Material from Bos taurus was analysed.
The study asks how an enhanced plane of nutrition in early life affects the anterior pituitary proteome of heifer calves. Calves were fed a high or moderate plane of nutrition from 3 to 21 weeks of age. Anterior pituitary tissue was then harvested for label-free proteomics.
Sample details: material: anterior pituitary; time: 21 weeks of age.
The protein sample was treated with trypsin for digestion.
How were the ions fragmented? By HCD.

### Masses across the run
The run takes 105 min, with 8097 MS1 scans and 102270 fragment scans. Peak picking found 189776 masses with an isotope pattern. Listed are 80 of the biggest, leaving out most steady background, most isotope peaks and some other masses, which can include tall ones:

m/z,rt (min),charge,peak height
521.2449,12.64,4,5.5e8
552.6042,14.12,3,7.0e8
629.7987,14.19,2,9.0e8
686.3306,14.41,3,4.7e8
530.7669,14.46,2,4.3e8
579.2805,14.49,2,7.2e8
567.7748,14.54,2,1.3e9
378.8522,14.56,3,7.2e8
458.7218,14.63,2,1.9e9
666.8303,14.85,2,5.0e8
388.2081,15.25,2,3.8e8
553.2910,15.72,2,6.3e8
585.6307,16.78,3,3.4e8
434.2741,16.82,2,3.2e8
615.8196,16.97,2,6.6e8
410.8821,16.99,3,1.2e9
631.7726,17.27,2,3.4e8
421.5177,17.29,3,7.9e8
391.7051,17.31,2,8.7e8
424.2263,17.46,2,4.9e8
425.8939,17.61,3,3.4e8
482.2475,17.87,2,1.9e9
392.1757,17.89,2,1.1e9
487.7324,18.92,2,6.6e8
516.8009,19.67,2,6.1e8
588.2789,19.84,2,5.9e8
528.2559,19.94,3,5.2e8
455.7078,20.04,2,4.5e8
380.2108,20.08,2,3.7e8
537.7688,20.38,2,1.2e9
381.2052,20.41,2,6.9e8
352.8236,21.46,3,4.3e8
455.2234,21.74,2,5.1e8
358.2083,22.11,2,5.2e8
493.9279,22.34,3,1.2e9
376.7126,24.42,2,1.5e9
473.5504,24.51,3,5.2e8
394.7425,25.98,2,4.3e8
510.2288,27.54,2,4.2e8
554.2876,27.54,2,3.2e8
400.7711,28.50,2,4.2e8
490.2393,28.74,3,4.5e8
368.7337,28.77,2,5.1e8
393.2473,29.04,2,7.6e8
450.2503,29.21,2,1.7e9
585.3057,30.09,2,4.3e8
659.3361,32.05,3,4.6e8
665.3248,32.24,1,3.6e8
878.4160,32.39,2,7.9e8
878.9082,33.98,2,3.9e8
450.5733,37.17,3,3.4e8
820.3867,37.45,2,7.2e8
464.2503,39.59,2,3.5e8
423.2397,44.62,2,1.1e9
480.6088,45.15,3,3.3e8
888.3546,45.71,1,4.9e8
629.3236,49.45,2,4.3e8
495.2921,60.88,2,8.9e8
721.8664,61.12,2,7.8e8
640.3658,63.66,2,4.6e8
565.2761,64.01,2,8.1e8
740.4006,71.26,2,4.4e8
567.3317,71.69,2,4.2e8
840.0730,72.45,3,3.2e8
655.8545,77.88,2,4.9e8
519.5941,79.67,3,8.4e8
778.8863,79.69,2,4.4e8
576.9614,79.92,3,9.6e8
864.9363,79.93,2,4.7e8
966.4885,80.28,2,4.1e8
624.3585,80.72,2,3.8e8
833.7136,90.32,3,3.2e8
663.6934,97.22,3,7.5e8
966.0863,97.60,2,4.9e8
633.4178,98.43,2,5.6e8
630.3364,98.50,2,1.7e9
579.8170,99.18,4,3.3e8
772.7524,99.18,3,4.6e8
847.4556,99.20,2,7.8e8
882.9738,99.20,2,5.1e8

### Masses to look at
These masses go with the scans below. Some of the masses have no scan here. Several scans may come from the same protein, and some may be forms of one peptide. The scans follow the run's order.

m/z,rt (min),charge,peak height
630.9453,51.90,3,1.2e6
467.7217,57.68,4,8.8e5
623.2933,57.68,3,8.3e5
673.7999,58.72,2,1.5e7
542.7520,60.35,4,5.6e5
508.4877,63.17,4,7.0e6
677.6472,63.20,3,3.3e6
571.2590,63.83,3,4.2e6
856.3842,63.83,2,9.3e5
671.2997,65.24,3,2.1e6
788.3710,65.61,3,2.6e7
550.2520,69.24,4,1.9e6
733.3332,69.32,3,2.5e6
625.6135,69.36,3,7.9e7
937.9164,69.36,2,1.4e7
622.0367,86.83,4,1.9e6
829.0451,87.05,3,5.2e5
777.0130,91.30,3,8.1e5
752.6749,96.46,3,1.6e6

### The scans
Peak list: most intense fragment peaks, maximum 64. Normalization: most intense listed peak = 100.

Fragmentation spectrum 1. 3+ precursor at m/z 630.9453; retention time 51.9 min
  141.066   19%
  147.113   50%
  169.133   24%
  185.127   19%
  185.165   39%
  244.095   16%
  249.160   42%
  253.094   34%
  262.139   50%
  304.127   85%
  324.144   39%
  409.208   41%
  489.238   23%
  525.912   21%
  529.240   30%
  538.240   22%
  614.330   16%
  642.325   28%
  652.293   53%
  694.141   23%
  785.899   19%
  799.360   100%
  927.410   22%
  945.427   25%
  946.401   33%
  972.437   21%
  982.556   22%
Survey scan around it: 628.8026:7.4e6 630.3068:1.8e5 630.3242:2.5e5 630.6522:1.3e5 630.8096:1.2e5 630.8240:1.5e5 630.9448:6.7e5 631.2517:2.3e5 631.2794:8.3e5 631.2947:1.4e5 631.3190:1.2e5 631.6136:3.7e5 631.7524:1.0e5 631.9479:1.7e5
Possible sequences:
  YIHDLSSEM(+15.99)FNEFDK 99%
Peak annotations:
  141.066   19% ?
  147.113   50% y_1
  169.133   24% ?
  185.127   19% ?
  185.165   39% ?
  244.095   16% internal NE
  249.160   42% a_2
  253.094   34% internal HD
  262.139   50% y_2
  304.127   85% ?
  324.144   39% ?
  409.208   41% y_3
  489.238   23% ?
  525.912   21% ?
  529.240   30% b_4
  538.240   22% ?
  614.330   16% a_5
  642.325   28% b_5
  652.293   53% y_5
  694.141   23% ?
  785.899   19% ?
  799.360   100% y_6
  927.410   22% ?
  945.427   25% b_8
  946.401   33% y_7
  972.437   21% ?
  982.556   22% ?

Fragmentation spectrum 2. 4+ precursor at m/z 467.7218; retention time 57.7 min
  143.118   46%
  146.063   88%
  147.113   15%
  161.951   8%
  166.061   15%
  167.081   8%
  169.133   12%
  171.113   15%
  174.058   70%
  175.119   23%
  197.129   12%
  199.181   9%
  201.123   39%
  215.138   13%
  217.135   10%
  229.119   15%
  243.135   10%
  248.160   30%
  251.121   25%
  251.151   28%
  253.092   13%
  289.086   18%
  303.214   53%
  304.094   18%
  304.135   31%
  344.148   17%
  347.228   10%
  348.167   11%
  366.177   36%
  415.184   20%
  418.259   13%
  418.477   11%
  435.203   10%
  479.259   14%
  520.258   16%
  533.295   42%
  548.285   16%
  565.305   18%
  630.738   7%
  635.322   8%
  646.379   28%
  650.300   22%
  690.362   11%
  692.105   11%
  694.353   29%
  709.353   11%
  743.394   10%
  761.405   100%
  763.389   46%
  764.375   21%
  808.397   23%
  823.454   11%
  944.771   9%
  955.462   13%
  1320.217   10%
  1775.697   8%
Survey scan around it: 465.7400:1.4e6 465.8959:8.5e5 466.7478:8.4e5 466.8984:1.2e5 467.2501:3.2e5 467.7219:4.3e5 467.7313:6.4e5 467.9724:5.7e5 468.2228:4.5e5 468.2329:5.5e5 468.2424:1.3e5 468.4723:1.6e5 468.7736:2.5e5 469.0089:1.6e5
Possible sequences:
  IHDLSSEMFNEFDKR 99%
Peak annotations:
  143.118   46% ?
  146.063   88% ?
  147.113   15% ?
  161.951   8% ?
  166.061   15% ?
  167.081   8% ?
  169.133   12% ?
  171.113   15% ?
  174.058   70% ?
  175.119   23% y_1
  197.129   12% ?
  199.181   9% ?
  201.123   39% ?
  215.138   13% ?
  217.135   10% ?
  229.119   15% ?
  243.135   10% ?
  248.160   30% ?
  251.121   25% ?
  251.151   28% b_2
  253.092   13% ?
  289.086   18% ?
  303.214   53% y_2
  304.094   18% ?
  304.135   31% ?
  344.148   17% ?
  347.228   10% ?
  348.167   11% b_3-H2O
  366.177   36% b_3
  415.184   20% ?
  418.259   13% ?
  418.477   11% ?
  435.203   10% ?
  479.259   14% b_4
  520.258   16% ?
  533.295   42% ?
  548.285   16% b_5-H2O
  565.305   18% y_4
  630.738   7% ?
  635.322   8% b_6-H2O
  646.379   28% ?
  650.300   22% ?
  690.362   11% ?
  692.105   11% ?
  694.353   29% y_5
  709.353   11% ?
  743.394   10% ?
  761.405   100% ?
  763.389   46% ?
  764.375   21% ?
  808.397   23% y_6
  823.454   11% ?
  944.771   9% ?
  955.462   13% y_7
  1320.217   10% ?
  1775.697   8% ?

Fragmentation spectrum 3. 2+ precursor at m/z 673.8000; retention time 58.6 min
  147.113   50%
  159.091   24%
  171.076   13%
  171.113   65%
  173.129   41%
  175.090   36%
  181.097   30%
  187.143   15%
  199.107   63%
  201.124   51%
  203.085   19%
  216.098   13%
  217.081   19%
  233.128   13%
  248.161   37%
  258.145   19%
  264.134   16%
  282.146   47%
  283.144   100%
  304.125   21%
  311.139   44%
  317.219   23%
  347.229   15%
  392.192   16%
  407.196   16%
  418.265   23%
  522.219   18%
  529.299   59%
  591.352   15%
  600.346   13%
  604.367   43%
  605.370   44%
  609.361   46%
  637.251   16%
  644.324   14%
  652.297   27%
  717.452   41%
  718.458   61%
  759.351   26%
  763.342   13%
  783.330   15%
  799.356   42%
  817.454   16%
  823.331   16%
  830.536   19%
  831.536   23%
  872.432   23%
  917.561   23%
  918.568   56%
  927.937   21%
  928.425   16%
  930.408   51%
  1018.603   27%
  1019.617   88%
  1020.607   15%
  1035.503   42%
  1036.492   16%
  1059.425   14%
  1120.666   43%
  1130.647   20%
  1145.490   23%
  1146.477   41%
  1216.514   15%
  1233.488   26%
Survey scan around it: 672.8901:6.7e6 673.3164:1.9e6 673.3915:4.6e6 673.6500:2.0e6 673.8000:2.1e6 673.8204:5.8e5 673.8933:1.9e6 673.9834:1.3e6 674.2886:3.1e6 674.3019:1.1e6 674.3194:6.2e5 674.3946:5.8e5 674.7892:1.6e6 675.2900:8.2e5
Compared with scan 1, this peptide measures about 544.23 Da lighter. Shared peaks include that scan's y_1, y_5 and y_6.
Possible sequences:
  LSSEMFNEFDK 99%
Peak annotations:
  147.113   50% y_1
  159.091   24% ?
  171.076   13% ?
  171.113   65% ?
  173.129   41% a_2
  175.090   36% ?
  181.097   30% ?
  187.143   15% ?
  199.107   63% ?
  201.124   51% b_2
  203.085   19% ?
  216.098   13% ?
  217.081   19% ?
  233.128   13% ?
  248.161   37% ?
  258.145   19% ?
  264.134   16% ?
  282.146   47% ?
  283.144   100% ?
  304.125   21% ?
  311.139   44% ?
  317.219   23% ?
  347.229   15% ?
  392.192   16% ?
  407.196   16% ?
  418.265   23% ?
  522.219   18% ?
  529.299   59% ?
  591.352   15% ?
  600.346   13% ?
  604.367   43% ?
  605.370   44% ?
  609.361   46% ?
  637.251   16% ?
  644.324   14% ?
  652.297   27% y_5
  717.452   41% ?
  718.458   61% ?
  759.351   26% ?
  763.342   13% ?
  783.330   15% ?
  799.356   42% y_6
  817.454   16% ?
  823.331   16% ?
  830.536   19% ?
  831.536   23% ?
  872.432   23% ?
  917.561   23% ?
  918.568   56% ?
  927.937   21% ?
  928.425   16% ?
  930.408   51% y_7
  1018.603   27% ?
  1019.617   88% ?
  1020.607   15% ?
  1035.503   42% ?
  1036.492   16% ?
  1059.425   14% y_8
  1120.666   43% ?
  1130.647   20% ?
  1145.490   23% ?
  1146.477   41% y_9
  1216.514   15% ?
  1233.488   26% y_10

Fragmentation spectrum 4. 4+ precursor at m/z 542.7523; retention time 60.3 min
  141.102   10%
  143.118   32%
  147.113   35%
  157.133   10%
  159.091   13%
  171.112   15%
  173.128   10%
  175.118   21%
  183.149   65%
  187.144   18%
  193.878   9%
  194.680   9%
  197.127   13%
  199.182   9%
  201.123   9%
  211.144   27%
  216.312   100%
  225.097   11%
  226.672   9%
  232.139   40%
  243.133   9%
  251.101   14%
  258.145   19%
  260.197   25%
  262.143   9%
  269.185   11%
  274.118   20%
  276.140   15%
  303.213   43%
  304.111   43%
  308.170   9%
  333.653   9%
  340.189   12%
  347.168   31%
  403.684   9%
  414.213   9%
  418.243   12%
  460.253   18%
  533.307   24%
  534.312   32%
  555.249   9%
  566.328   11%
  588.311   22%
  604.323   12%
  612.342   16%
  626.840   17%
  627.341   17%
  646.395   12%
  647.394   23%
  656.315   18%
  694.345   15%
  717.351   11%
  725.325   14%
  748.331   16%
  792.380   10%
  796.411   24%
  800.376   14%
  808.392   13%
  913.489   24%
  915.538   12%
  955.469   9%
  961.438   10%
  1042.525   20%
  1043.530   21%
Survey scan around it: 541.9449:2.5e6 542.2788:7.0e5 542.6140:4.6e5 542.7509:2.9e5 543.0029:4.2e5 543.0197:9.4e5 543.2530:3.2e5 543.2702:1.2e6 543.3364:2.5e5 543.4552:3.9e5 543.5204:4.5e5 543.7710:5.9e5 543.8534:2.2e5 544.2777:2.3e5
Compared with scan 2, this peptide measures about 300.12 Da heavier. Shared peaks include that scan's y_1, y_2, y_5, y_6 and y_7.
Possible sequences:
  HYIHDLSSEMFNEFDKR 90%
Peak annotations:
  141.102   10% ?
  143.118   32% ?
  147.113   35% ?
  157.133   10% ?
  159.091   13% ?
  171.112   15% ?
  173.128   10% ?
  175.118   21% y_1
  183.149   65% ?
  187.144   18% ?
  193.878   9% ?
  194.680   9% ?
  197.127   13% ?
  199.182   9% ?
  201.123   9% ?
  211.144   27% ?
  216.312   100% ?
  225.097   11% ?
  226.672   9% ?
  232.139   40% ?
  243.133   9% ?
  251.101   14% ?
  258.145   19% ?
  260.197   25% ?
  262.143   9% ?
  269.185   11% ?
  274.118   20% ?
  276.140   15% b_4^2+
  303.213   43% y_2
  304.111   43% ?
  308.170   9% ?
  333.653   9% b_5^2+
  340.189   12% ?
  347.168   31% ?
  403.684   9% ?
  414.213   9% b_3
  418.243   12% y_3
  460.253   18% ?
  533.307   24% ?
  534.312   32% ?
  555.249   9% ?
  566.328   11% ?
  588.311   22% ?
  604.323   12% ?
  612.342   16% ?
  626.840   17% ?
  627.341   17% ?
  646.395   12% ?
  647.394   23% ?
  656.315   18% ?
  694.345   15% y_5
  717.351   11% ?
  725.325   14% ?
  748.331   16% ?
  792.380   10% ?
  796.411   24% ?
  800.376   14% ?
  808.392   13% y_6
  913.489   24% ?
  915.538   12% ?
  955.469   9% y_7
  961.438   10% ?
  1042.525   20% ?
  1043.530   21% ?

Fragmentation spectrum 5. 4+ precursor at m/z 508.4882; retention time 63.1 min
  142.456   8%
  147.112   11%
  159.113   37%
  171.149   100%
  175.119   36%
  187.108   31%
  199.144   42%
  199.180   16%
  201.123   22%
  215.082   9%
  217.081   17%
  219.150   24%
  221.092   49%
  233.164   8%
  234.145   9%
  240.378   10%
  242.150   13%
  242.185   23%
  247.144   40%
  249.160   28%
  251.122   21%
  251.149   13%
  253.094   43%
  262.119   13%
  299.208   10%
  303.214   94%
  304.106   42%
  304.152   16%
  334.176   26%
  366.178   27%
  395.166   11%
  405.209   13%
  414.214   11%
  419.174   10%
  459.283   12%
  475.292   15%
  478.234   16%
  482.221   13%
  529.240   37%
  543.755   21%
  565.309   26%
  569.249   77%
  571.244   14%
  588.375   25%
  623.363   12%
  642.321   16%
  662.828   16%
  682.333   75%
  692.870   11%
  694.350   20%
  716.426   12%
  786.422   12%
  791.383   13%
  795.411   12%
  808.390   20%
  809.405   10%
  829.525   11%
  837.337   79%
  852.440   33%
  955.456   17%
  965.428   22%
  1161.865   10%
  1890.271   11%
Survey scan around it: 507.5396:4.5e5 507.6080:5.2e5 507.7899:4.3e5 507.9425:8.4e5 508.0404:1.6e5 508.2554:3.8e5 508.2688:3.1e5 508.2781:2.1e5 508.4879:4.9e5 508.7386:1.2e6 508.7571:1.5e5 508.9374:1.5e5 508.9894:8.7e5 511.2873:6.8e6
Compared with scan 4, this peptide measures about 137.06 Da lighter. Recurring here: scan 4's y_1, y_2, y_5, y_6 and y_7.
Possible sequences:
  YIHDLSSEMFNEFDKR 99%
Peak annotations:
  142.456   8% ?
  147.112   11% ?
  159.113   37% ?
  171.149   100% ?
  175.119   36% y_1
  187.108   31% ?
  199.144   42% ?
  199.180   16% ?
  201.123   22% ?
  215.082   9% ?
  217.081   17% ?
  219.150   24% ?
  221.092   49% ?
  233.164   8% ?
  234.145   9% ?
  240.378   10% ?
  242.150   13% ?
  242.185   23% ?
  247.144   40% ?
  249.160   28% a_2
  251.122   21% ?
  251.149   13% ?
  253.094   43% ?
  262.119   13% ?
  299.208   10% ?
  303.214   94% y_2
  304.106   42% ?
  304.152   16% ?
  334.176   26% ?
  366.178   27% internal IHD
  395.166   11% ?
  405.209   13% ?
  414.214   11% b_3
  419.174   10% ?
  459.283   12% ?
  475.292   15% ?
  478.234   16% y_7^2+
  482.221   13% ?
  529.240   37% b_4
  543.755   21% y_8^2+
  565.309   26% y_4
  569.249   77% ?
  571.244   14% ?
  588.375   25% ?
  623.363   12% ?
  642.321   16% b_5
  662.828   16% ?
  682.333   75% ?
  692.870   11% ?
  694.350   20% y_5
  716.426   12% ?
  786.422   12% ?
  791.383   13% ?
  795.411   12% ?
  808.390   20% y_6
  809.405   10% ?
  829.525   11% ?
  837.337   79% ?
  852.440   33% ?
  955.456   17% y_7
  965.428   22% ?
  1161.865   10% ?
  1890.271   11% ?

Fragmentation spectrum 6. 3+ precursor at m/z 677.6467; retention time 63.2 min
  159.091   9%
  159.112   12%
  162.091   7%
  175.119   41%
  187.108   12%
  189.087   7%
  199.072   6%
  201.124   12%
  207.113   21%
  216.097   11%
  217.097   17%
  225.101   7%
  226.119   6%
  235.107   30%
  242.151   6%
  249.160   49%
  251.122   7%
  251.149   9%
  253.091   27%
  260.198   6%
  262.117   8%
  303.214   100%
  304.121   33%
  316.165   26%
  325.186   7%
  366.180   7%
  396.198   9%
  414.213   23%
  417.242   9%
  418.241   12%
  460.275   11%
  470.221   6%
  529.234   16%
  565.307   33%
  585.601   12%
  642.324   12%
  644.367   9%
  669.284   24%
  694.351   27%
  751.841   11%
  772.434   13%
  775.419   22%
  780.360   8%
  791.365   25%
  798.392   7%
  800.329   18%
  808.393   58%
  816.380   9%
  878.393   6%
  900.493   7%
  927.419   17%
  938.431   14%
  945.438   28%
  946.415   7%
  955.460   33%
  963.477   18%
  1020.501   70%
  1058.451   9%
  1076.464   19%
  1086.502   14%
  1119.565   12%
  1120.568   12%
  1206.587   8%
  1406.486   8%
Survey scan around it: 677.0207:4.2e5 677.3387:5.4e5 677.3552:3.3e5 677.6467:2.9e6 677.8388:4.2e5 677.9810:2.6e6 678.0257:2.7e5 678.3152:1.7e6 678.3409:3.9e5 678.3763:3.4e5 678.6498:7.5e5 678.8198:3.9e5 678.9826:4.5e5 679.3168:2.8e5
The same neutral mass as scan 5, at another charge and at about the same time. Recurring here: scan 5's b_4, b_5, y_1, y_2, y_4, y_5, y_6 and y_7.
Possible sequences:
  YIHDLSSEMFNEFDKR 99%
Peak annotations:
  159.091   9% ?
  159.112   12% ?
  162.091   7% ?
  175.119   41% y_1
  187.108   12% ?
  189.087   7% ?
  199.072   6% ?
  201.124   12% internal LS
  207.113   21% ?
  216.097   11% ?
  217.097   17% ?
  225.101   7% ?
  226.119   6% ?
  235.107   30% ?
  242.151   6% ?
  249.160   49% a_2
  251.122   7% ?
  251.149   9% internal IH
  253.091   27% internal HD
  260.198   6% ?
  262.117   8% internal FN
  303.214   100% y_2
  304.121   33% ?
  316.165   26% ?
  325.186   7% ?
  366.180   7% ?
  396.198   9% b_3-H2O
  414.213   23% b_3
  417.242   9% ?
  418.241   12% y_3
  460.275   11% ?
  470.221   6% ?
  529.234   16% b_4
  565.307   33% y_4
  585.601   12% y_14^3+
  642.324   12% b_5
  644.367   9% ?
  669.284   24% b_11^2+
  694.351   27% y_5
  751.841   11% y_12^2+
  772.434   13% ?
  775.419   22% ?
  780.360   8% ?
  791.365   25% y_6-NH3
  798.392   7% ?
  800.329   18% ?
  808.393   58% y_6
  816.380   9% b_7
  878.393   6% ?
  900.493   7% ?
  927.419   17% b_8-H2O
  938.431   14% y_7-NH3
  945.438   28% b_8
  946.415   7% ?
  955.460   33% y_7
  963.477   18% ?
  1020.501   70% ?
  1058.451   9% b_9-H2O
  1076.464   19% b_9
  1086.502   14% y_8
  1119.565   12% ?
  1120.568   12% ?
  1206.587   8% ?
  1406.486   8% ?

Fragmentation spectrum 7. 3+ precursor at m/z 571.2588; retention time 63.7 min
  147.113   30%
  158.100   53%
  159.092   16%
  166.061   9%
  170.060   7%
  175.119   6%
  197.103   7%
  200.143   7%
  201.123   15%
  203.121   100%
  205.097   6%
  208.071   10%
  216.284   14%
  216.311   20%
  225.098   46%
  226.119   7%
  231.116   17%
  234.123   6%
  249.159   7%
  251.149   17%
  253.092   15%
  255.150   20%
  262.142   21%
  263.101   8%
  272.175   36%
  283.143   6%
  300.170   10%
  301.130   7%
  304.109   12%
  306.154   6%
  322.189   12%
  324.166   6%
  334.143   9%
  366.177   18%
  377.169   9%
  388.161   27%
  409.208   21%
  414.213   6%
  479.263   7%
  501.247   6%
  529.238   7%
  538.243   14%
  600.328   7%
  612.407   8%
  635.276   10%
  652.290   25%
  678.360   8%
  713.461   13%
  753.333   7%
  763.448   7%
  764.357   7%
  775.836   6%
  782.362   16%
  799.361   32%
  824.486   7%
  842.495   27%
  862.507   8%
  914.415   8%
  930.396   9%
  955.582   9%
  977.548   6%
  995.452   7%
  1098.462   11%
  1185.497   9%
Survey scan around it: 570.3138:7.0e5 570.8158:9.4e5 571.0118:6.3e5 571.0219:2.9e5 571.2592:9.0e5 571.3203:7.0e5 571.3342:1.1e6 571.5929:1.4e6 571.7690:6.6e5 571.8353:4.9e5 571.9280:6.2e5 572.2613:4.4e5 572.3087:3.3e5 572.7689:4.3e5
Against scan 2, this peptide measures about 156.10 Da lighter. Recurring here: scan 2's b_2, b_3 and b_4. Moved by the same mass: scan 2's y_2 to 147.113 (y_1 here), y_4 to 409.208 (y_3 here), y_5 to 538.243 (y_4 here), y_6 to 652.290 (y_5 here), y_7 to 799.361 (y_6 here).
Possible sequences:
  IHDLSSEMFNEFDK 99%
Peak annotations:
  147.113   30% y_1
  158.100   53% ?
  159.092   16% ?
  166.061   9% ?
  170.060   7% ?
  175.119   6% ?
  197.103   7% ?
  200.143   7% ?
  201.123   15% ?
  203.121   100% ?
  205.097   6% ?
  208.071   10% ?
  216.284   14% ?
  216.311   20% ?
  225.098   46% ?
  226.119   7% ?
  231.116   17% ?
  234.123   6% ?
  249.159   7% ?
  251.149   17% b_2
  253.092   15% ?
  255.150   20% ?
  262.142   21% y_2
  263.101   8% ?
  272.175   36% ?
  283.143   6% ?
  300.170   10% ?
  301.130   7% ?
  304.109   12% ?
  306.154   6% ?
  322.189   12% ?
  324.166   6% ?
  334.143   9% ?
  366.177   18% b_3
  377.169   9% ?
  388.161   27% ?
  409.208   21% y_3
  414.213   6% ?
  479.263   7% b_4
  501.247   6% ?
  529.238   7% ?
  538.243   14% y_4
  600.328   7% ?
  612.407   8% ?
  635.276   10% y_5-NH3
  652.290   25% y_5
  678.360   8% ?
  713.461   13% ?
  753.333   7% ?
  763.448   7% ?
  764.357   7% b_7-H2O
  775.836   6% ?
  782.362   16% b_7
  799.361   32% y_6
  824.486   7% ?
  842.495   27% ?
  862.507   8% ?
  914.415   8% ?
  930.396   9% y_7
  955.582   9% ?
  977.548   6% ?
  995.452   7% ?
  1098.462   11% ?
  1185.497   9% ?

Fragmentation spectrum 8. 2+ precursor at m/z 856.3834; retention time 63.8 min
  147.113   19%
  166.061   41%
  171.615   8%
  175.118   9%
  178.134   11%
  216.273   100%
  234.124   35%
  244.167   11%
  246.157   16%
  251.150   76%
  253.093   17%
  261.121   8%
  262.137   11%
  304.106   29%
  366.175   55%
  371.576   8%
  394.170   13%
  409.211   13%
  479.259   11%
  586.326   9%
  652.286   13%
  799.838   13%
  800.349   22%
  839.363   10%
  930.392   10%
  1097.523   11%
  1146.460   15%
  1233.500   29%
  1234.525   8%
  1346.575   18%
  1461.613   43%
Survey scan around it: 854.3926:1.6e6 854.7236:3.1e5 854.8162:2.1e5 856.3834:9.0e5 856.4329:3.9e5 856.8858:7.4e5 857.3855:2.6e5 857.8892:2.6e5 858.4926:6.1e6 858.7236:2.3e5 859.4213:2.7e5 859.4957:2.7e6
Same neutral mass as scan 7, in a different charge state and at about the same time. Shared peaks include scan 7's b_2, b_3, b_4, y_1, y_2, y_3, y_5 and y_7.
Possible sequences:
  IHDLSSEMFNEFDK 99%
Peak annotations:
  147.113   19% y_1
  166.061   41% ?
  171.615   8% ?
  175.118   9% ?
  178.134   11% ?
  216.273   100% ?
  234.124   35% ?
  244.167   11% ?
  246.157   16% ?
  251.150   76% b_2
  253.093   17% internal HD
  261.121   8% ?
  262.137   11% y_2
  304.106   29% ?
  366.175   55% b_3
  371.576   8% ?
  394.170   13% ?
  409.211   13% y_3
  479.259   11% b_4
  586.326   9% ?
  652.286   13% y_5
  799.838   13% y_13^2+
  800.349   22% ?
  839.363   10% ?
  930.392   10% y_7
  1097.523   11% ?
  1146.460   15% y_9
  1233.500   29% y_10
  1234.525   8% ?
  1346.575   18% y_11
  1461.613   43% y_12

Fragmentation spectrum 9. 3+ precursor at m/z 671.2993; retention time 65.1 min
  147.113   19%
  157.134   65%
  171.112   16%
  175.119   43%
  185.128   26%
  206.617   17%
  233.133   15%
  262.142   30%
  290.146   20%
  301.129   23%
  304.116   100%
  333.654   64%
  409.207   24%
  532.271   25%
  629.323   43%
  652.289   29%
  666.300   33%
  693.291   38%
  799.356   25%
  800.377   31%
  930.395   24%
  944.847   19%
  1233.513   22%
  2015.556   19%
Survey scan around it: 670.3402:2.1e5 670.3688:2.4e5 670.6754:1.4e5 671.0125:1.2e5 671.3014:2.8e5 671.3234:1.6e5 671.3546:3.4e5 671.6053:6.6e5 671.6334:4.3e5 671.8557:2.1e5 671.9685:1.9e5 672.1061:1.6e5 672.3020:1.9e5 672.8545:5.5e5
Against scan 4, the neutral mass is about 156.10 Da lighter. Recurring here: that scan's b_5^2+. Moved by the same mass: that scan's y_2 to 147.113 (y_1 here), y_3 to 262.142 (y_2 here), y_6 to 652.289 (y_5 here), y_7 to 799.356 (y_6 here).
Possible sequences:
  HYIHDLSSEMFNEFDK 99%
Peak annotations:
  147.113   19% y_1
  157.134   65% ?
  171.112   16% ?
  175.119   43% ?
  185.128   26% ?
  206.617   17% ?
  233.133   15% ?
  262.142   30% y_2
  290.146   20% ?
  301.129   23% b_2
  304.116   100% internal SSE
  333.654   64% b_5^2+
  409.207   24% y_3
  532.271   25% ?
  629.323   43% ?
  652.289   29% y_5
  666.300   33% b_5
  693.291   38% ?
  799.356   25% y_6
  800.377   31% ?
  930.395   24% y_7
  944.847   19% ?
  1233.513   22% y_10
  2015.556   19% ?

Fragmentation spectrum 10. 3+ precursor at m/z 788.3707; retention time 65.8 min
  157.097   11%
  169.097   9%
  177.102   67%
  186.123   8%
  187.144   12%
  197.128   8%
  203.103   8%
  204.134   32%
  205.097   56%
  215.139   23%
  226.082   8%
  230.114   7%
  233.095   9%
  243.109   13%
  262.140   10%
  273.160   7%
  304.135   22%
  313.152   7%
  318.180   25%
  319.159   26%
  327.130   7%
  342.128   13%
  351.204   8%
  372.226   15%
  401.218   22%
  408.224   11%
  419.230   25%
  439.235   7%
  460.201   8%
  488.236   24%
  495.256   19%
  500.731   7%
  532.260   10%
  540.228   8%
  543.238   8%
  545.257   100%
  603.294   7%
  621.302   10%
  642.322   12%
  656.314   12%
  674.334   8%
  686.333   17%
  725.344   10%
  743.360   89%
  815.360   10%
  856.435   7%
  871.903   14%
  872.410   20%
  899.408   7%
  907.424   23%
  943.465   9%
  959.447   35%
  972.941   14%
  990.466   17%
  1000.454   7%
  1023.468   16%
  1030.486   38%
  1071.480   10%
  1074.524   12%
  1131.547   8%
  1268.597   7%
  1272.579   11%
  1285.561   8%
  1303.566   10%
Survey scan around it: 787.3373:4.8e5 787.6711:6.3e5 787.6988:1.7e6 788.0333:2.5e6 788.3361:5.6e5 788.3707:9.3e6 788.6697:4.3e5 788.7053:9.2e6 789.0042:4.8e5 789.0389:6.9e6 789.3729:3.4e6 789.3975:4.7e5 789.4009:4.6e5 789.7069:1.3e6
Possible sequences:
  GFITMALNSC(+57.02)HTSSLPTPEDK(+57.02) 70%
  another sequence or form 30%
Peak annotations:
  157.097   11% ?
  169.097   9% ?
  177.102   67% a_2
  186.123   8% y_1-H2O
  187.144   12% internal IT-CO
  197.128   8% internal IT-H2O
  203.103   8% ?
  204.134   32% y_1
  205.097   56% b_2
  215.139   23% internal IT
  226.082   8% ?
  230.114   7% ?
  233.095   9% internal TM
  243.109   13% ?
  262.140   10% ?
  273.160   7% ?
  304.135   22% ?
  313.152   7% ?
  318.180   25% b_3
  319.159   26% y_2
  327.130   7% ?
  342.128   13% internal PED
  351.204   8% ?
  372.226   15% ?
  401.218   22% b_4-H2O
  408.224   11% ?
  419.230   25% b_4
  439.235   7% ?
  460.201   8% ?
  488.236   24% ?
  495.256   19% ?
  500.731   7% ?
  532.260   10% b_5-H2O
  540.228   8% internal PTPED
  543.238   8% ?
  545.257   100% y_4
  603.294   7% b_6-H2O
  621.302   10% b_6
  642.322   12% ?
  656.314   12% ?
  674.334   8% ?
  686.333   17% ?
  725.344   10% y_6-H2O
  743.360   89% y_6
  815.360   10% y_14^2+
  856.435   7% y_7
  871.903   14% y_15^2+
  872.410   20% y_15^2+ M+1
  899.408   7% ?
  907.424   23% y_16^2+
  943.465   9% y_8
  959.447   35% ?
  972.941   14% y_17^2+
  990.466   17% ?
  1000.454   7% ?
  1023.468   16% y_18^2+
  1030.486   38% y_9
  1071.480   10% b_20-H2O^2+
  1074.524   12% ?
  1131.547   8% y_10
  1268.597   7% y_11
  1272.579   11% ?
  1285.561   8% ?
  1303.566   10% ?

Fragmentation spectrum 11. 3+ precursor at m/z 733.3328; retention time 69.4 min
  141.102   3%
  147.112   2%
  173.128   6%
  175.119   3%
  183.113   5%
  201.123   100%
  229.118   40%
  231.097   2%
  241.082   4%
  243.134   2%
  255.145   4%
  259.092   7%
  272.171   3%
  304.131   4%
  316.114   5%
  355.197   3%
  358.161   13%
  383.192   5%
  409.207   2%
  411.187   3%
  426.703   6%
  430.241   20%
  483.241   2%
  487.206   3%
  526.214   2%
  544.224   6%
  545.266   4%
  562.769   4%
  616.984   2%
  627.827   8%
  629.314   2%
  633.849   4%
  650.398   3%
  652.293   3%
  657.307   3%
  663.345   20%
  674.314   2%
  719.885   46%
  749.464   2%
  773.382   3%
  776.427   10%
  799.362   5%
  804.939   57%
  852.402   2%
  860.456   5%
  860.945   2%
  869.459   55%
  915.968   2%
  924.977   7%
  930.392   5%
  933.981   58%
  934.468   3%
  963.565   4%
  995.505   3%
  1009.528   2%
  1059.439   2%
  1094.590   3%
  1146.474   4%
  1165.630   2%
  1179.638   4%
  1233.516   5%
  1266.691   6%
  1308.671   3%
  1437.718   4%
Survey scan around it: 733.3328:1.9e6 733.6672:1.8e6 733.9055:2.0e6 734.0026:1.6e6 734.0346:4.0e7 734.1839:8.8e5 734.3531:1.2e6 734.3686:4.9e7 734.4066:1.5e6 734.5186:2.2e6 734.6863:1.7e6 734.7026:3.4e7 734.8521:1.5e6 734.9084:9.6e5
Against scan 9, the neutral mass is about 186.10 Da heavier. Shared peaks include that scan's y_1, y_3, y_5, y_6, y_7 and y_10. Shifted by that mass, divided by the ion's charge: that scan's b_5 to 852.402 (b_7 here), b_5^2+ to 426.703 (b_7^2+ here).
Possible sequences:
  VSHYIHDLSSEMFNEFDK 90%
Peak annotations:
  141.102   3% ?
  147.112   2% y_1
  173.128   6% ?
  175.119   3% ?
  183.113   5% ?
  201.123   100% ?
  229.118   40% ?
  231.097   2% ?
  241.082   4% ?
  243.134   2% ?
  255.145   4% ?
  259.092   7% ?
  272.171   3% ?
  304.131   4% ?
  316.114   5% ?
  355.197   3% ?
  358.161   13% ?
  383.192   5% ?
  409.207   2% y_3
  411.187   3% ?
  426.703   6% b_7^2+
  430.241   20% ?
  483.241   2% b_8^2+
  487.206   3% ?
  526.214   2% ?
  544.224   6% ?
  545.266   4% ?
  562.769   4% ?
  616.984   2% ?
  627.827   8% ?
  629.314   2% ?
  633.849   4% ?
  650.398   3% ?
  652.293   3% y_5
  657.307   3% ?
  663.345   20% ?
  674.314   2% ?
  719.885   46% ?
  749.464   2% ?
  773.382   3% ?
  776.427   10% ?
  799.362   5% y_6
  804.939   57% ?
  852.402   2% b_7
  860.456   5% ?
  860.945   2% ?
  869.459   55% ?
  915.968   2% ?
  924.977   7% ?
  930.392   5% y_7
  933.981   58% ?
  934.468   3% ?
  963.565   4% ?
  995.505   3% ?
  1009.528   2% ?
  1059.439   2% y_8
  1094.590   3% ?
  1146.474   4% y_9
  1165.630   2% ?
  1179.638   4% ?
  1233.516   5% y_10
  1266.691   6% ?
  1308.671   3% ?
  1437.718   4% ?

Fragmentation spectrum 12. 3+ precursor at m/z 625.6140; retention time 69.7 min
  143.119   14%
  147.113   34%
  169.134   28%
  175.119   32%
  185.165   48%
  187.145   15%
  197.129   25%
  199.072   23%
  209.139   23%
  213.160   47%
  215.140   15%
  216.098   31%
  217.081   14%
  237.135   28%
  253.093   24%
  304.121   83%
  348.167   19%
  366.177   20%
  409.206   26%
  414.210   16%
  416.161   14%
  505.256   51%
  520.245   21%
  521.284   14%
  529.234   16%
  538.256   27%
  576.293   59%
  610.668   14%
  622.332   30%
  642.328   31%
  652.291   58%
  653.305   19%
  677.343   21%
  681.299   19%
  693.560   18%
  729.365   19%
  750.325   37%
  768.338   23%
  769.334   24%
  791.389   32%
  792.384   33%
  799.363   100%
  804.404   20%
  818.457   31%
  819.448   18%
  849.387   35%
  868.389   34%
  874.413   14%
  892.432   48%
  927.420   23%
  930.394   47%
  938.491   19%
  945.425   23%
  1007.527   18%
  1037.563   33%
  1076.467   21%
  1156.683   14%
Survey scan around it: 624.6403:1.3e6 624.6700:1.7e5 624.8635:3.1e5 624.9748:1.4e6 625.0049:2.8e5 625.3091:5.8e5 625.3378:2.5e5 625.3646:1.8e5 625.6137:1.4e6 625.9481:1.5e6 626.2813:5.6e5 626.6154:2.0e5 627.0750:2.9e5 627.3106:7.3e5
Relative to scan 1, the neutral mass is about 15.99 Da lighter. Shared peaks include scan 1's b_4, b_5, b_8, y_1, y_3, y_5 and y_6. Shifted by that mass: scan 1's y_7 to 930.394.
Possible sequences:
  YIHDLSSEMFNEFDK 99%
Peak annotations:
  143.119   14% ?
  147.113   34% y_1
  169.134   28% ?
  175.119   32% ?
  185.165   48% ?
  187.145   15% ?
  197.129   25% ?
  199.072   23% ?
  209.139   23% ?
  213.160   47% ?
  215.140   15% ?
  216.098   31% ?
  217.081   14% ?
  237.135   28% ?
  253.093   24% ?
  304.121   83% ?
  348.167   19% ?
  366.177   20% internal IHD
  409.206   26% y_3
  414.210   16% b_3
  416.161   14% ?
  505.256   51% ?
  520.245   21% y_4-H2O
  521.284   14% ?
  529.234   16% b_4
  538.256   27% y_4
  576.293   59% ?
  610.668   14% ?
  622.332   30% ?
  642.328   31% b_5
  652.291   58% y_5
  653.305   19% ?
  677.343   21% ?
  681.299   19% ?
  693.560   18% ?
  729.365   19% b_6
  750.325   37% ?
  768.338   23% ?
  769.334   24% ?
  791.389   32% ?
  792.384   33% ?
  799.363   100% y_6
  804.404   20% ?
  818.457   31% ?
  819.448   18% ?
  849.387   35% ?
  868.389   34% ?
  874.413   14% ?
  892.432   48% ?
  927.420   23% b_8-H2O
  930.394   47% y_7
  938.491   19% ?
  945.425   23% b_8
  1007.527   18% ?
  1037.563   33% ?
  1076.467   21% b_9
  1156.683   14% ?

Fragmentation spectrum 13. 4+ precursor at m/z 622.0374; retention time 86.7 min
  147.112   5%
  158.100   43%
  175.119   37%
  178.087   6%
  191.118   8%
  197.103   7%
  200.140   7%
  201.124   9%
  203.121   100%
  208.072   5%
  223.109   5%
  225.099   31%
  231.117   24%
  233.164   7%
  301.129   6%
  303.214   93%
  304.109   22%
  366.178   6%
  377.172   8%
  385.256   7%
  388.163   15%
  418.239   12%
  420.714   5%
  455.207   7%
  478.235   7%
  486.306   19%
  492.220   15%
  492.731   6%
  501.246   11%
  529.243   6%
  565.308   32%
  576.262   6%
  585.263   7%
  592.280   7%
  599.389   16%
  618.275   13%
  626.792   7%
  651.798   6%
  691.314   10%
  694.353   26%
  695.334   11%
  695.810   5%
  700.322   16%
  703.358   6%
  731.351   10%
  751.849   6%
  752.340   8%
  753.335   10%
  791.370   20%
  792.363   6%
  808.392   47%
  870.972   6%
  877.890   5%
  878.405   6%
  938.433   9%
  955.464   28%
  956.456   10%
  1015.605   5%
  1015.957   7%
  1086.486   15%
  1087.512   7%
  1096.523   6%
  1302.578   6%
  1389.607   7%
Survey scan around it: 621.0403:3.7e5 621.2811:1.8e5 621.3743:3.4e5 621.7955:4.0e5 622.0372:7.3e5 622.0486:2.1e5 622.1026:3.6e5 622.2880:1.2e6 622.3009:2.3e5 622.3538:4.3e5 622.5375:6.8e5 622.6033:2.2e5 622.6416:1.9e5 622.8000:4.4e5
Relative to scan 4, the neutral mass is about 317.14 Da heavier. Recurring here: scan 4's y_1, y_2, y_3, y_5, y_6 and y_7. Moved by the same mass, divided by the ion's charge: scan 4's b_3 to 731.351 (b_6 here), b_5^2+ to 492.220 (b_8^2+ here).
Possible sequences:
  MVSHYIHDLSSEMFNEFDKR 99%
Peak annotations:
  147.112   5% ?
  158.100   43% ?
  175.119   37% y_1
  178.087   6% ?
  191.118   8% ?
  197.103   7% internal SH-CO
  200.140   7% ?
  201.124   9% internal LS
  203.121   100% a_2
  208.072   5% ?
  223.109   5% ?
  225.099   31% internal SH
  231.117   24% b_2
  233.164   7% ?
  301.129   6% internal HY
  303.214   93% y_2
  304.109   22% ?
  366.178   6% b_6^2+
  377.172   8% ?
  385.256   7% ?
  388.163   15% internal SHY
  418.239   12% y_3
  420.714   5% ?
  455.207   7% b_4
  478.235   7% y_7^2+
  486.306   19% ?
  492.220   15% b_8^2+
  492.731   6% ?
  501.246   11% internal SHYI
  529.243   6% internal YIHD
  565.308   32% y_4
  576.262   6% ?
  585.263   7% ?
  592.280   7% b_10^2+
  599.389   16% ?
  618.275   13% b_5
  626.792   7% b_11-H2O^2+
  651.798   6% y_10^2+
  691.314   10% b_12-H2O^2+
  694.353   26% y_5
  695.334   11% ?
  695.810   5% ?
  700.322   16% b_12^2+
  703.358   6% a_6
  731.351   10% b_6
  751.849   6% y_12^2+
  752.340   8% y_18^3+
  753.335   10% ?
  791.370   20% y_6-NH3
  792.363   6% ?
  808.392   47% y_6
  870.972   6% ?
  877.890   5% y_14^2+
  878.405   6% ?
  938.433   9% y_7-NH3
  955.464   28% y_7
  956.456   10% ?
  1015.605   5% ?
  1015.957   7% y_16^2+
  1086.486   15% y_8
  1087.512   7% ?
  1096.523   6% b_9
  1302.578   6% y_10
  1389.607   7% y_11

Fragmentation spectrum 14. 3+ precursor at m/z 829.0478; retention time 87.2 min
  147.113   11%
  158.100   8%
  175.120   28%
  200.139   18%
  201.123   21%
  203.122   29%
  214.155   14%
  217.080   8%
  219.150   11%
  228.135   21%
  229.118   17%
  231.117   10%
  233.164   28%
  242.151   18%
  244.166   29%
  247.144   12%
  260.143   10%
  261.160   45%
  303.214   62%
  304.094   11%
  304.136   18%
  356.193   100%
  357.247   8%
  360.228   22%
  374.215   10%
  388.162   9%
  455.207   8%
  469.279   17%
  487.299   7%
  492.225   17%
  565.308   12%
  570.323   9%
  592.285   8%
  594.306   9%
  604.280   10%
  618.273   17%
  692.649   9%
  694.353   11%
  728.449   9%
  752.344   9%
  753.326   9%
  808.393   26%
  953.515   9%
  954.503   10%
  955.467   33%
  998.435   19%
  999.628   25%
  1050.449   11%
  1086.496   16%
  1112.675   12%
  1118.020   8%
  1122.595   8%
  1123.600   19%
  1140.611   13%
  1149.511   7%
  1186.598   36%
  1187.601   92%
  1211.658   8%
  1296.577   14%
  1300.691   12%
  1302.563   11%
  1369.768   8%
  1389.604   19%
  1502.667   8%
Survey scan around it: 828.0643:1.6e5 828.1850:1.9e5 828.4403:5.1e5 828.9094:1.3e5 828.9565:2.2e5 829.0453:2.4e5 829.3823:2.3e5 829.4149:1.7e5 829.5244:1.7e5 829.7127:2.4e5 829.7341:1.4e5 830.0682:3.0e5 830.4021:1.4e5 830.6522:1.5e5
Same neutral mass as scan 13, at another charge. The peaks in common include that scan's y_4, y_5, y_6, y_7, y_8, y_10, y_11 and y_18^3+.
Possible sequences:
  MVSHYIHDLSSEMFNEFDKR 99%
Peak annotations:
  147.113   11% ?
  158.100   8% ?
  175.120   28% y_1
  200.139   18% ?
  201.123   21% ?
  203.122   29% a_2
  214.155   14% ?
  217.080   8% ?
  219.150   11% ?
  228.135   21% ?
  229.118   17% ?
  231.117   10% b_2
  233.164   28% ?
  242.151   18% ?
  244.166   29% ?
  247.144   12% ?
  260.143   10% ?
  261.160   45% ?
  303.214   62% y_2
  304.094   11% ?
  304.136   18% ?
  356.193   100% ?
  357.247   8% ?
  360.228   22% ?
  374.215   10% ?
  388.162   9% internal SHY
  455.207   8% b_4
  469.279   17% ?
  487.299   7% ?
  492.225   17% b_8^2+
  565.308   12% y_4
  570.323   9% ?
  592.285   8% b_10^2+
  594.306   9% ?
  604.280   10% ?
  618.273   17% b_5
  692.649   9% ?
  694.353   11% y_5
  728.449   9% ?
  752.344   9% y_18^3+
  753.326   9% ?
  808.393   26% y_6
  953.515   9% ?
  954.503   10% ?
  955.467   33% y_7
  998.435   19% ?
  999.628   25% ?
  1050.449   11% ?
  1086.496   16% y_8
  1112.675   12% ?
  1118.020   8% ?
  1122.595   8% ?
  1123.600   19% ?
  1140.611   13% ?
  1149.511   7% ?
  1186.598   36% ?
  1187.601   92% ?
  1211.658   8% ?
  1296.577   14% ?
  1300.691   12% ?
  1302.563   11% y_10
  1369.768   8% ?
  1389.604   19% y_11
  1502.667   8% y_12

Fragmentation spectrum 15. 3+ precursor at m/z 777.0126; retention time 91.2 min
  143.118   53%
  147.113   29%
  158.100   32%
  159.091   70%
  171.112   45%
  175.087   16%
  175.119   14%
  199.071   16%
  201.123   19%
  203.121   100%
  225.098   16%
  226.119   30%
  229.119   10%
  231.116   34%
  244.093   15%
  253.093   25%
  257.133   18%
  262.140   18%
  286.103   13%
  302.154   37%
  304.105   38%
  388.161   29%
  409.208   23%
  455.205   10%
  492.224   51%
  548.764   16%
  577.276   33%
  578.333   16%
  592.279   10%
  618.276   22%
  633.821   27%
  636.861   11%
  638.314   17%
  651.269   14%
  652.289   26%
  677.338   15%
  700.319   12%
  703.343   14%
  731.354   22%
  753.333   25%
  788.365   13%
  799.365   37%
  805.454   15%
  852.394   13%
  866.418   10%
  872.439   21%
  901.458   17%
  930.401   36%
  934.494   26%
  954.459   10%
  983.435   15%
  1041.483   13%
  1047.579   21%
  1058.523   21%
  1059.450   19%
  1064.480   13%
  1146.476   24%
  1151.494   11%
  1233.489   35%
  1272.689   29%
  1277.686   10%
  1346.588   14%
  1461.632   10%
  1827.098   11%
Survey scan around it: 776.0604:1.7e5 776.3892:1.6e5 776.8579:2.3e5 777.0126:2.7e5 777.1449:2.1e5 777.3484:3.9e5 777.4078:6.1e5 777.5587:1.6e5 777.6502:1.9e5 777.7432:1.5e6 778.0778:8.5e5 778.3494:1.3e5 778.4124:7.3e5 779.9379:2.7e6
Against scan 11, the neutral mass is about 131.04 Da heavier. Recurring here: scan 11's y_1, y_3, y_5, y_6, y_7, y_8, y_9 and y_10. Shifted by that mass, divided by the ion's charge: that scan's b_7 to 983.435 (b_8 here), b_7^2+ to 492.224 (b_8^2+ here), b_8^2+ to 548.764 (b_9^2+ here).
Possible sequences:
  MVSHYIHDLSSEMFNEFDK 99%
Peak annotations:
  143.118   53% ?
  147.113   29% y_1
  158.100   32% ?
  159.091   70% ?
  171.112   45% ?
  175.087   16% ?
  175.119   14% ?
  199.071   16% ?
  201.123   19% ?
  203.121   100% a_2
  225.098   16% ?
  226.119   30% ?
  229.119   10% ?
  231.116   34% b_2
  244.093   15% ?
  253.093   25% ?
  257.133   18% ?
  262.140   18% y_2
  286.103   13% ?
  302.154   37% ?
  304.105   38% ?
  388.161   29% internal SHY
  409.208   23% y_3
  455.205   10% b_4
  492.224   51% b_8^2+
  548.764   16% b_9^2+
  577.276   33% ?
  578.333   16% ?
  592.279   10% b_10^2+
  618.276   22% b_5
  633.821   27% ?
  636.861   11% ?
  638.314   17% ?
  651.269   14% ?
  652.289   26% y_5
  677.338   15% ?
  700.319   12% b_12^2+
  703.343   14% ?
  731.354   22% b_6
  753.333   25% ?
  788.365   13% ?
  799.365   37% y_6
  805.454   15% ?
  852.394   13% ?
  866.418   10% ?
  872.439   21% ?
  901.458   17% ?
  930.401   36% y_7
  934.494   26% ?
  954.459   10% ?
  983.435   15% b_8
  1041.483   13% ?
  1047.579   21% ?
  1058.523   21% ?
  1059.450   19% y_8
  1064.480   13% ?
  1146.476   24% y_9
  1151.494   11% ?
  1233.489   35% y_10
  1272.689   29% ?
  1277.686   10% ?
  1346.588   14% y_11
  1461.632   10% y_12
  1827.098   11% ?

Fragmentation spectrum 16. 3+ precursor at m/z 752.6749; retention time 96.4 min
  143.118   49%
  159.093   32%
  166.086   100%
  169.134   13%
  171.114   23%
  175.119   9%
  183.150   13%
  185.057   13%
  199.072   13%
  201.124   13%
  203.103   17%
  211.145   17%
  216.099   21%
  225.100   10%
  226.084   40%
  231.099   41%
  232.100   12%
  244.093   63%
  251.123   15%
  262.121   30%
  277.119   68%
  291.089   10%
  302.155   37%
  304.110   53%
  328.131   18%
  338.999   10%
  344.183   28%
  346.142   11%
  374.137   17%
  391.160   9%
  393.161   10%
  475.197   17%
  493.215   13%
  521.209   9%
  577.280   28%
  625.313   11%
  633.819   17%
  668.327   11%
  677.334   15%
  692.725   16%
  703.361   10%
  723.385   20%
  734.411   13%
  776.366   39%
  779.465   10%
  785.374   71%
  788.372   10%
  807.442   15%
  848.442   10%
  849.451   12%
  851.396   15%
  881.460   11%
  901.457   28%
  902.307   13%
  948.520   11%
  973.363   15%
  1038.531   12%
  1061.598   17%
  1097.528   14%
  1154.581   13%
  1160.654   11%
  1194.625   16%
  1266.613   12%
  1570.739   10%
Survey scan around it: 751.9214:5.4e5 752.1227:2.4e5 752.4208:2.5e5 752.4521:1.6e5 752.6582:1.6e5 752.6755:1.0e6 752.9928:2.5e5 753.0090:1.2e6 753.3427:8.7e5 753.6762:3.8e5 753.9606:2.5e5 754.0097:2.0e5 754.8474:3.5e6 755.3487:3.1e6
Possible sequences:
  AVMVSHYIHDLSSEMFNEF 99%
Peak annotations:
  143.118   49% a_2
  159.093   32% ?
  166.086   100% y_1
  169.134   13% ?
  171.114   23% b_2
  175.119   9% ?
  183.150   13% ?
  185.057   13% ?
  199.072   13% ?
  201.124   13% internal LS
  203.103   17% ?
  211.145   17% ?
  216.099   21% internal NE-CO
  225.100   10% internal SH
  226.084   40% internal NE-H2O
  231.099   41% ?
  232.100   12% ?
  244.093   63% internal NE
  251.123   15% ?
  262.121   30% internal FN
  277.119   68% y_2-H2O
  291.089   10% ?
  302.155   37% b_3
  304.110   53% ?
  328.131   18% ?
  338.999   10% ?
  344.183   28% ?
  346.142   11% ?
  374.137   17% ?
  391.160   9% y_3-H2O
  393.161   10% internal MFN
  475.197   17% ?
  493.215   13% ?
  521.209   9% ?
  577.280   28% b_10^2+
  625.313   11% b_6
  633.819   17% b_11^2+
  668.327   11% b_12-H2O^2+
  677.334   15% b_12^2+
  692.725   16% ?
  703.361   10% ?
  723.385   20% ?
  734.411   13% ?
  776.366   39% b_14-H2O^2+
  779.465   10% ?
  785.374   71% b_14^2+
  788.372   10% b_7
  807.442   15% ?
  848.442   10% ?
  849.451   12% ?
  851.396   15% ?
  881.460   11% ?
  901.457   28% b_8
  902.307   13% ?
  948.520   11% ?
  973.363   15% y_8-NH3
  1038.531   12% b_9
  1061.598   17% ?
  1097.528   14% ?
  1154.581   13% ?
  1160.654   11% ?
  1194.625   16% ?
  1266.613   12% b_11
  1570.739   10% ?

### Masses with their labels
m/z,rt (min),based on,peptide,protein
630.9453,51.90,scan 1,YIHDLSSEM(+15.99)FNEFDK,PRL
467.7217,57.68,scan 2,IHDLSSEMFNEFDKR,PRL
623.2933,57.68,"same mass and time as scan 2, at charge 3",IHDLSSEMFNEFDKR,PRL
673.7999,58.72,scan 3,LSSEMFNEFDK,PRL
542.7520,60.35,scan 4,HYIHDLSSEMFNEFDKR,PRL
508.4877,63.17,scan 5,YIHDLSSEMFNEFDKR,PRL
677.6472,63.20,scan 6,YIHDLSSEMFNEFDKR,PRL
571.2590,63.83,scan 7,IHDLSSEMFNEFDK,PRL
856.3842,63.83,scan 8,IHDLSSEMFNEFDK,PRL
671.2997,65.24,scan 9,HYIHDLSSEMFNEFDK,PRL
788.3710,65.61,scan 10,GFITMALNSC(+57.02)HTSSLPTPEDK(+57.02) (uncertain),"PRL, if the peptide is right"
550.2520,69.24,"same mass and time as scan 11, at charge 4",VSHYIHDLSSEMFNEFDK,PRL
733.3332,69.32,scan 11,VSHYIHDLSSEMFNEFDK,PRL
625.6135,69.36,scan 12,YIHDLSSEMFNEFDK,PRL
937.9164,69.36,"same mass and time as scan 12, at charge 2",YIHDLSSEMFNEFDK,PRL
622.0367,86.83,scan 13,MVSHYIHDLSSEMFNEFDKR,PRL
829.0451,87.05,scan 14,MVSHYIHDLSSEMFNEFDKR,PRL
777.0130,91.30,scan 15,MVSHYIHDLSSEMFNEFDK,PRL
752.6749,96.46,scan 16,AVMVSHYIHDLSSEMFNEF,PRL

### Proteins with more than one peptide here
- Scans 1, 2, 3, 4, 5, 6, 7, 8, 9, 11, 12, 13, 14, 15 and 16: 11 peptides of Prolactin (PRL, P01239). These scans cover residues 52-73 of its 229 residues. Scan 10 may belong here too.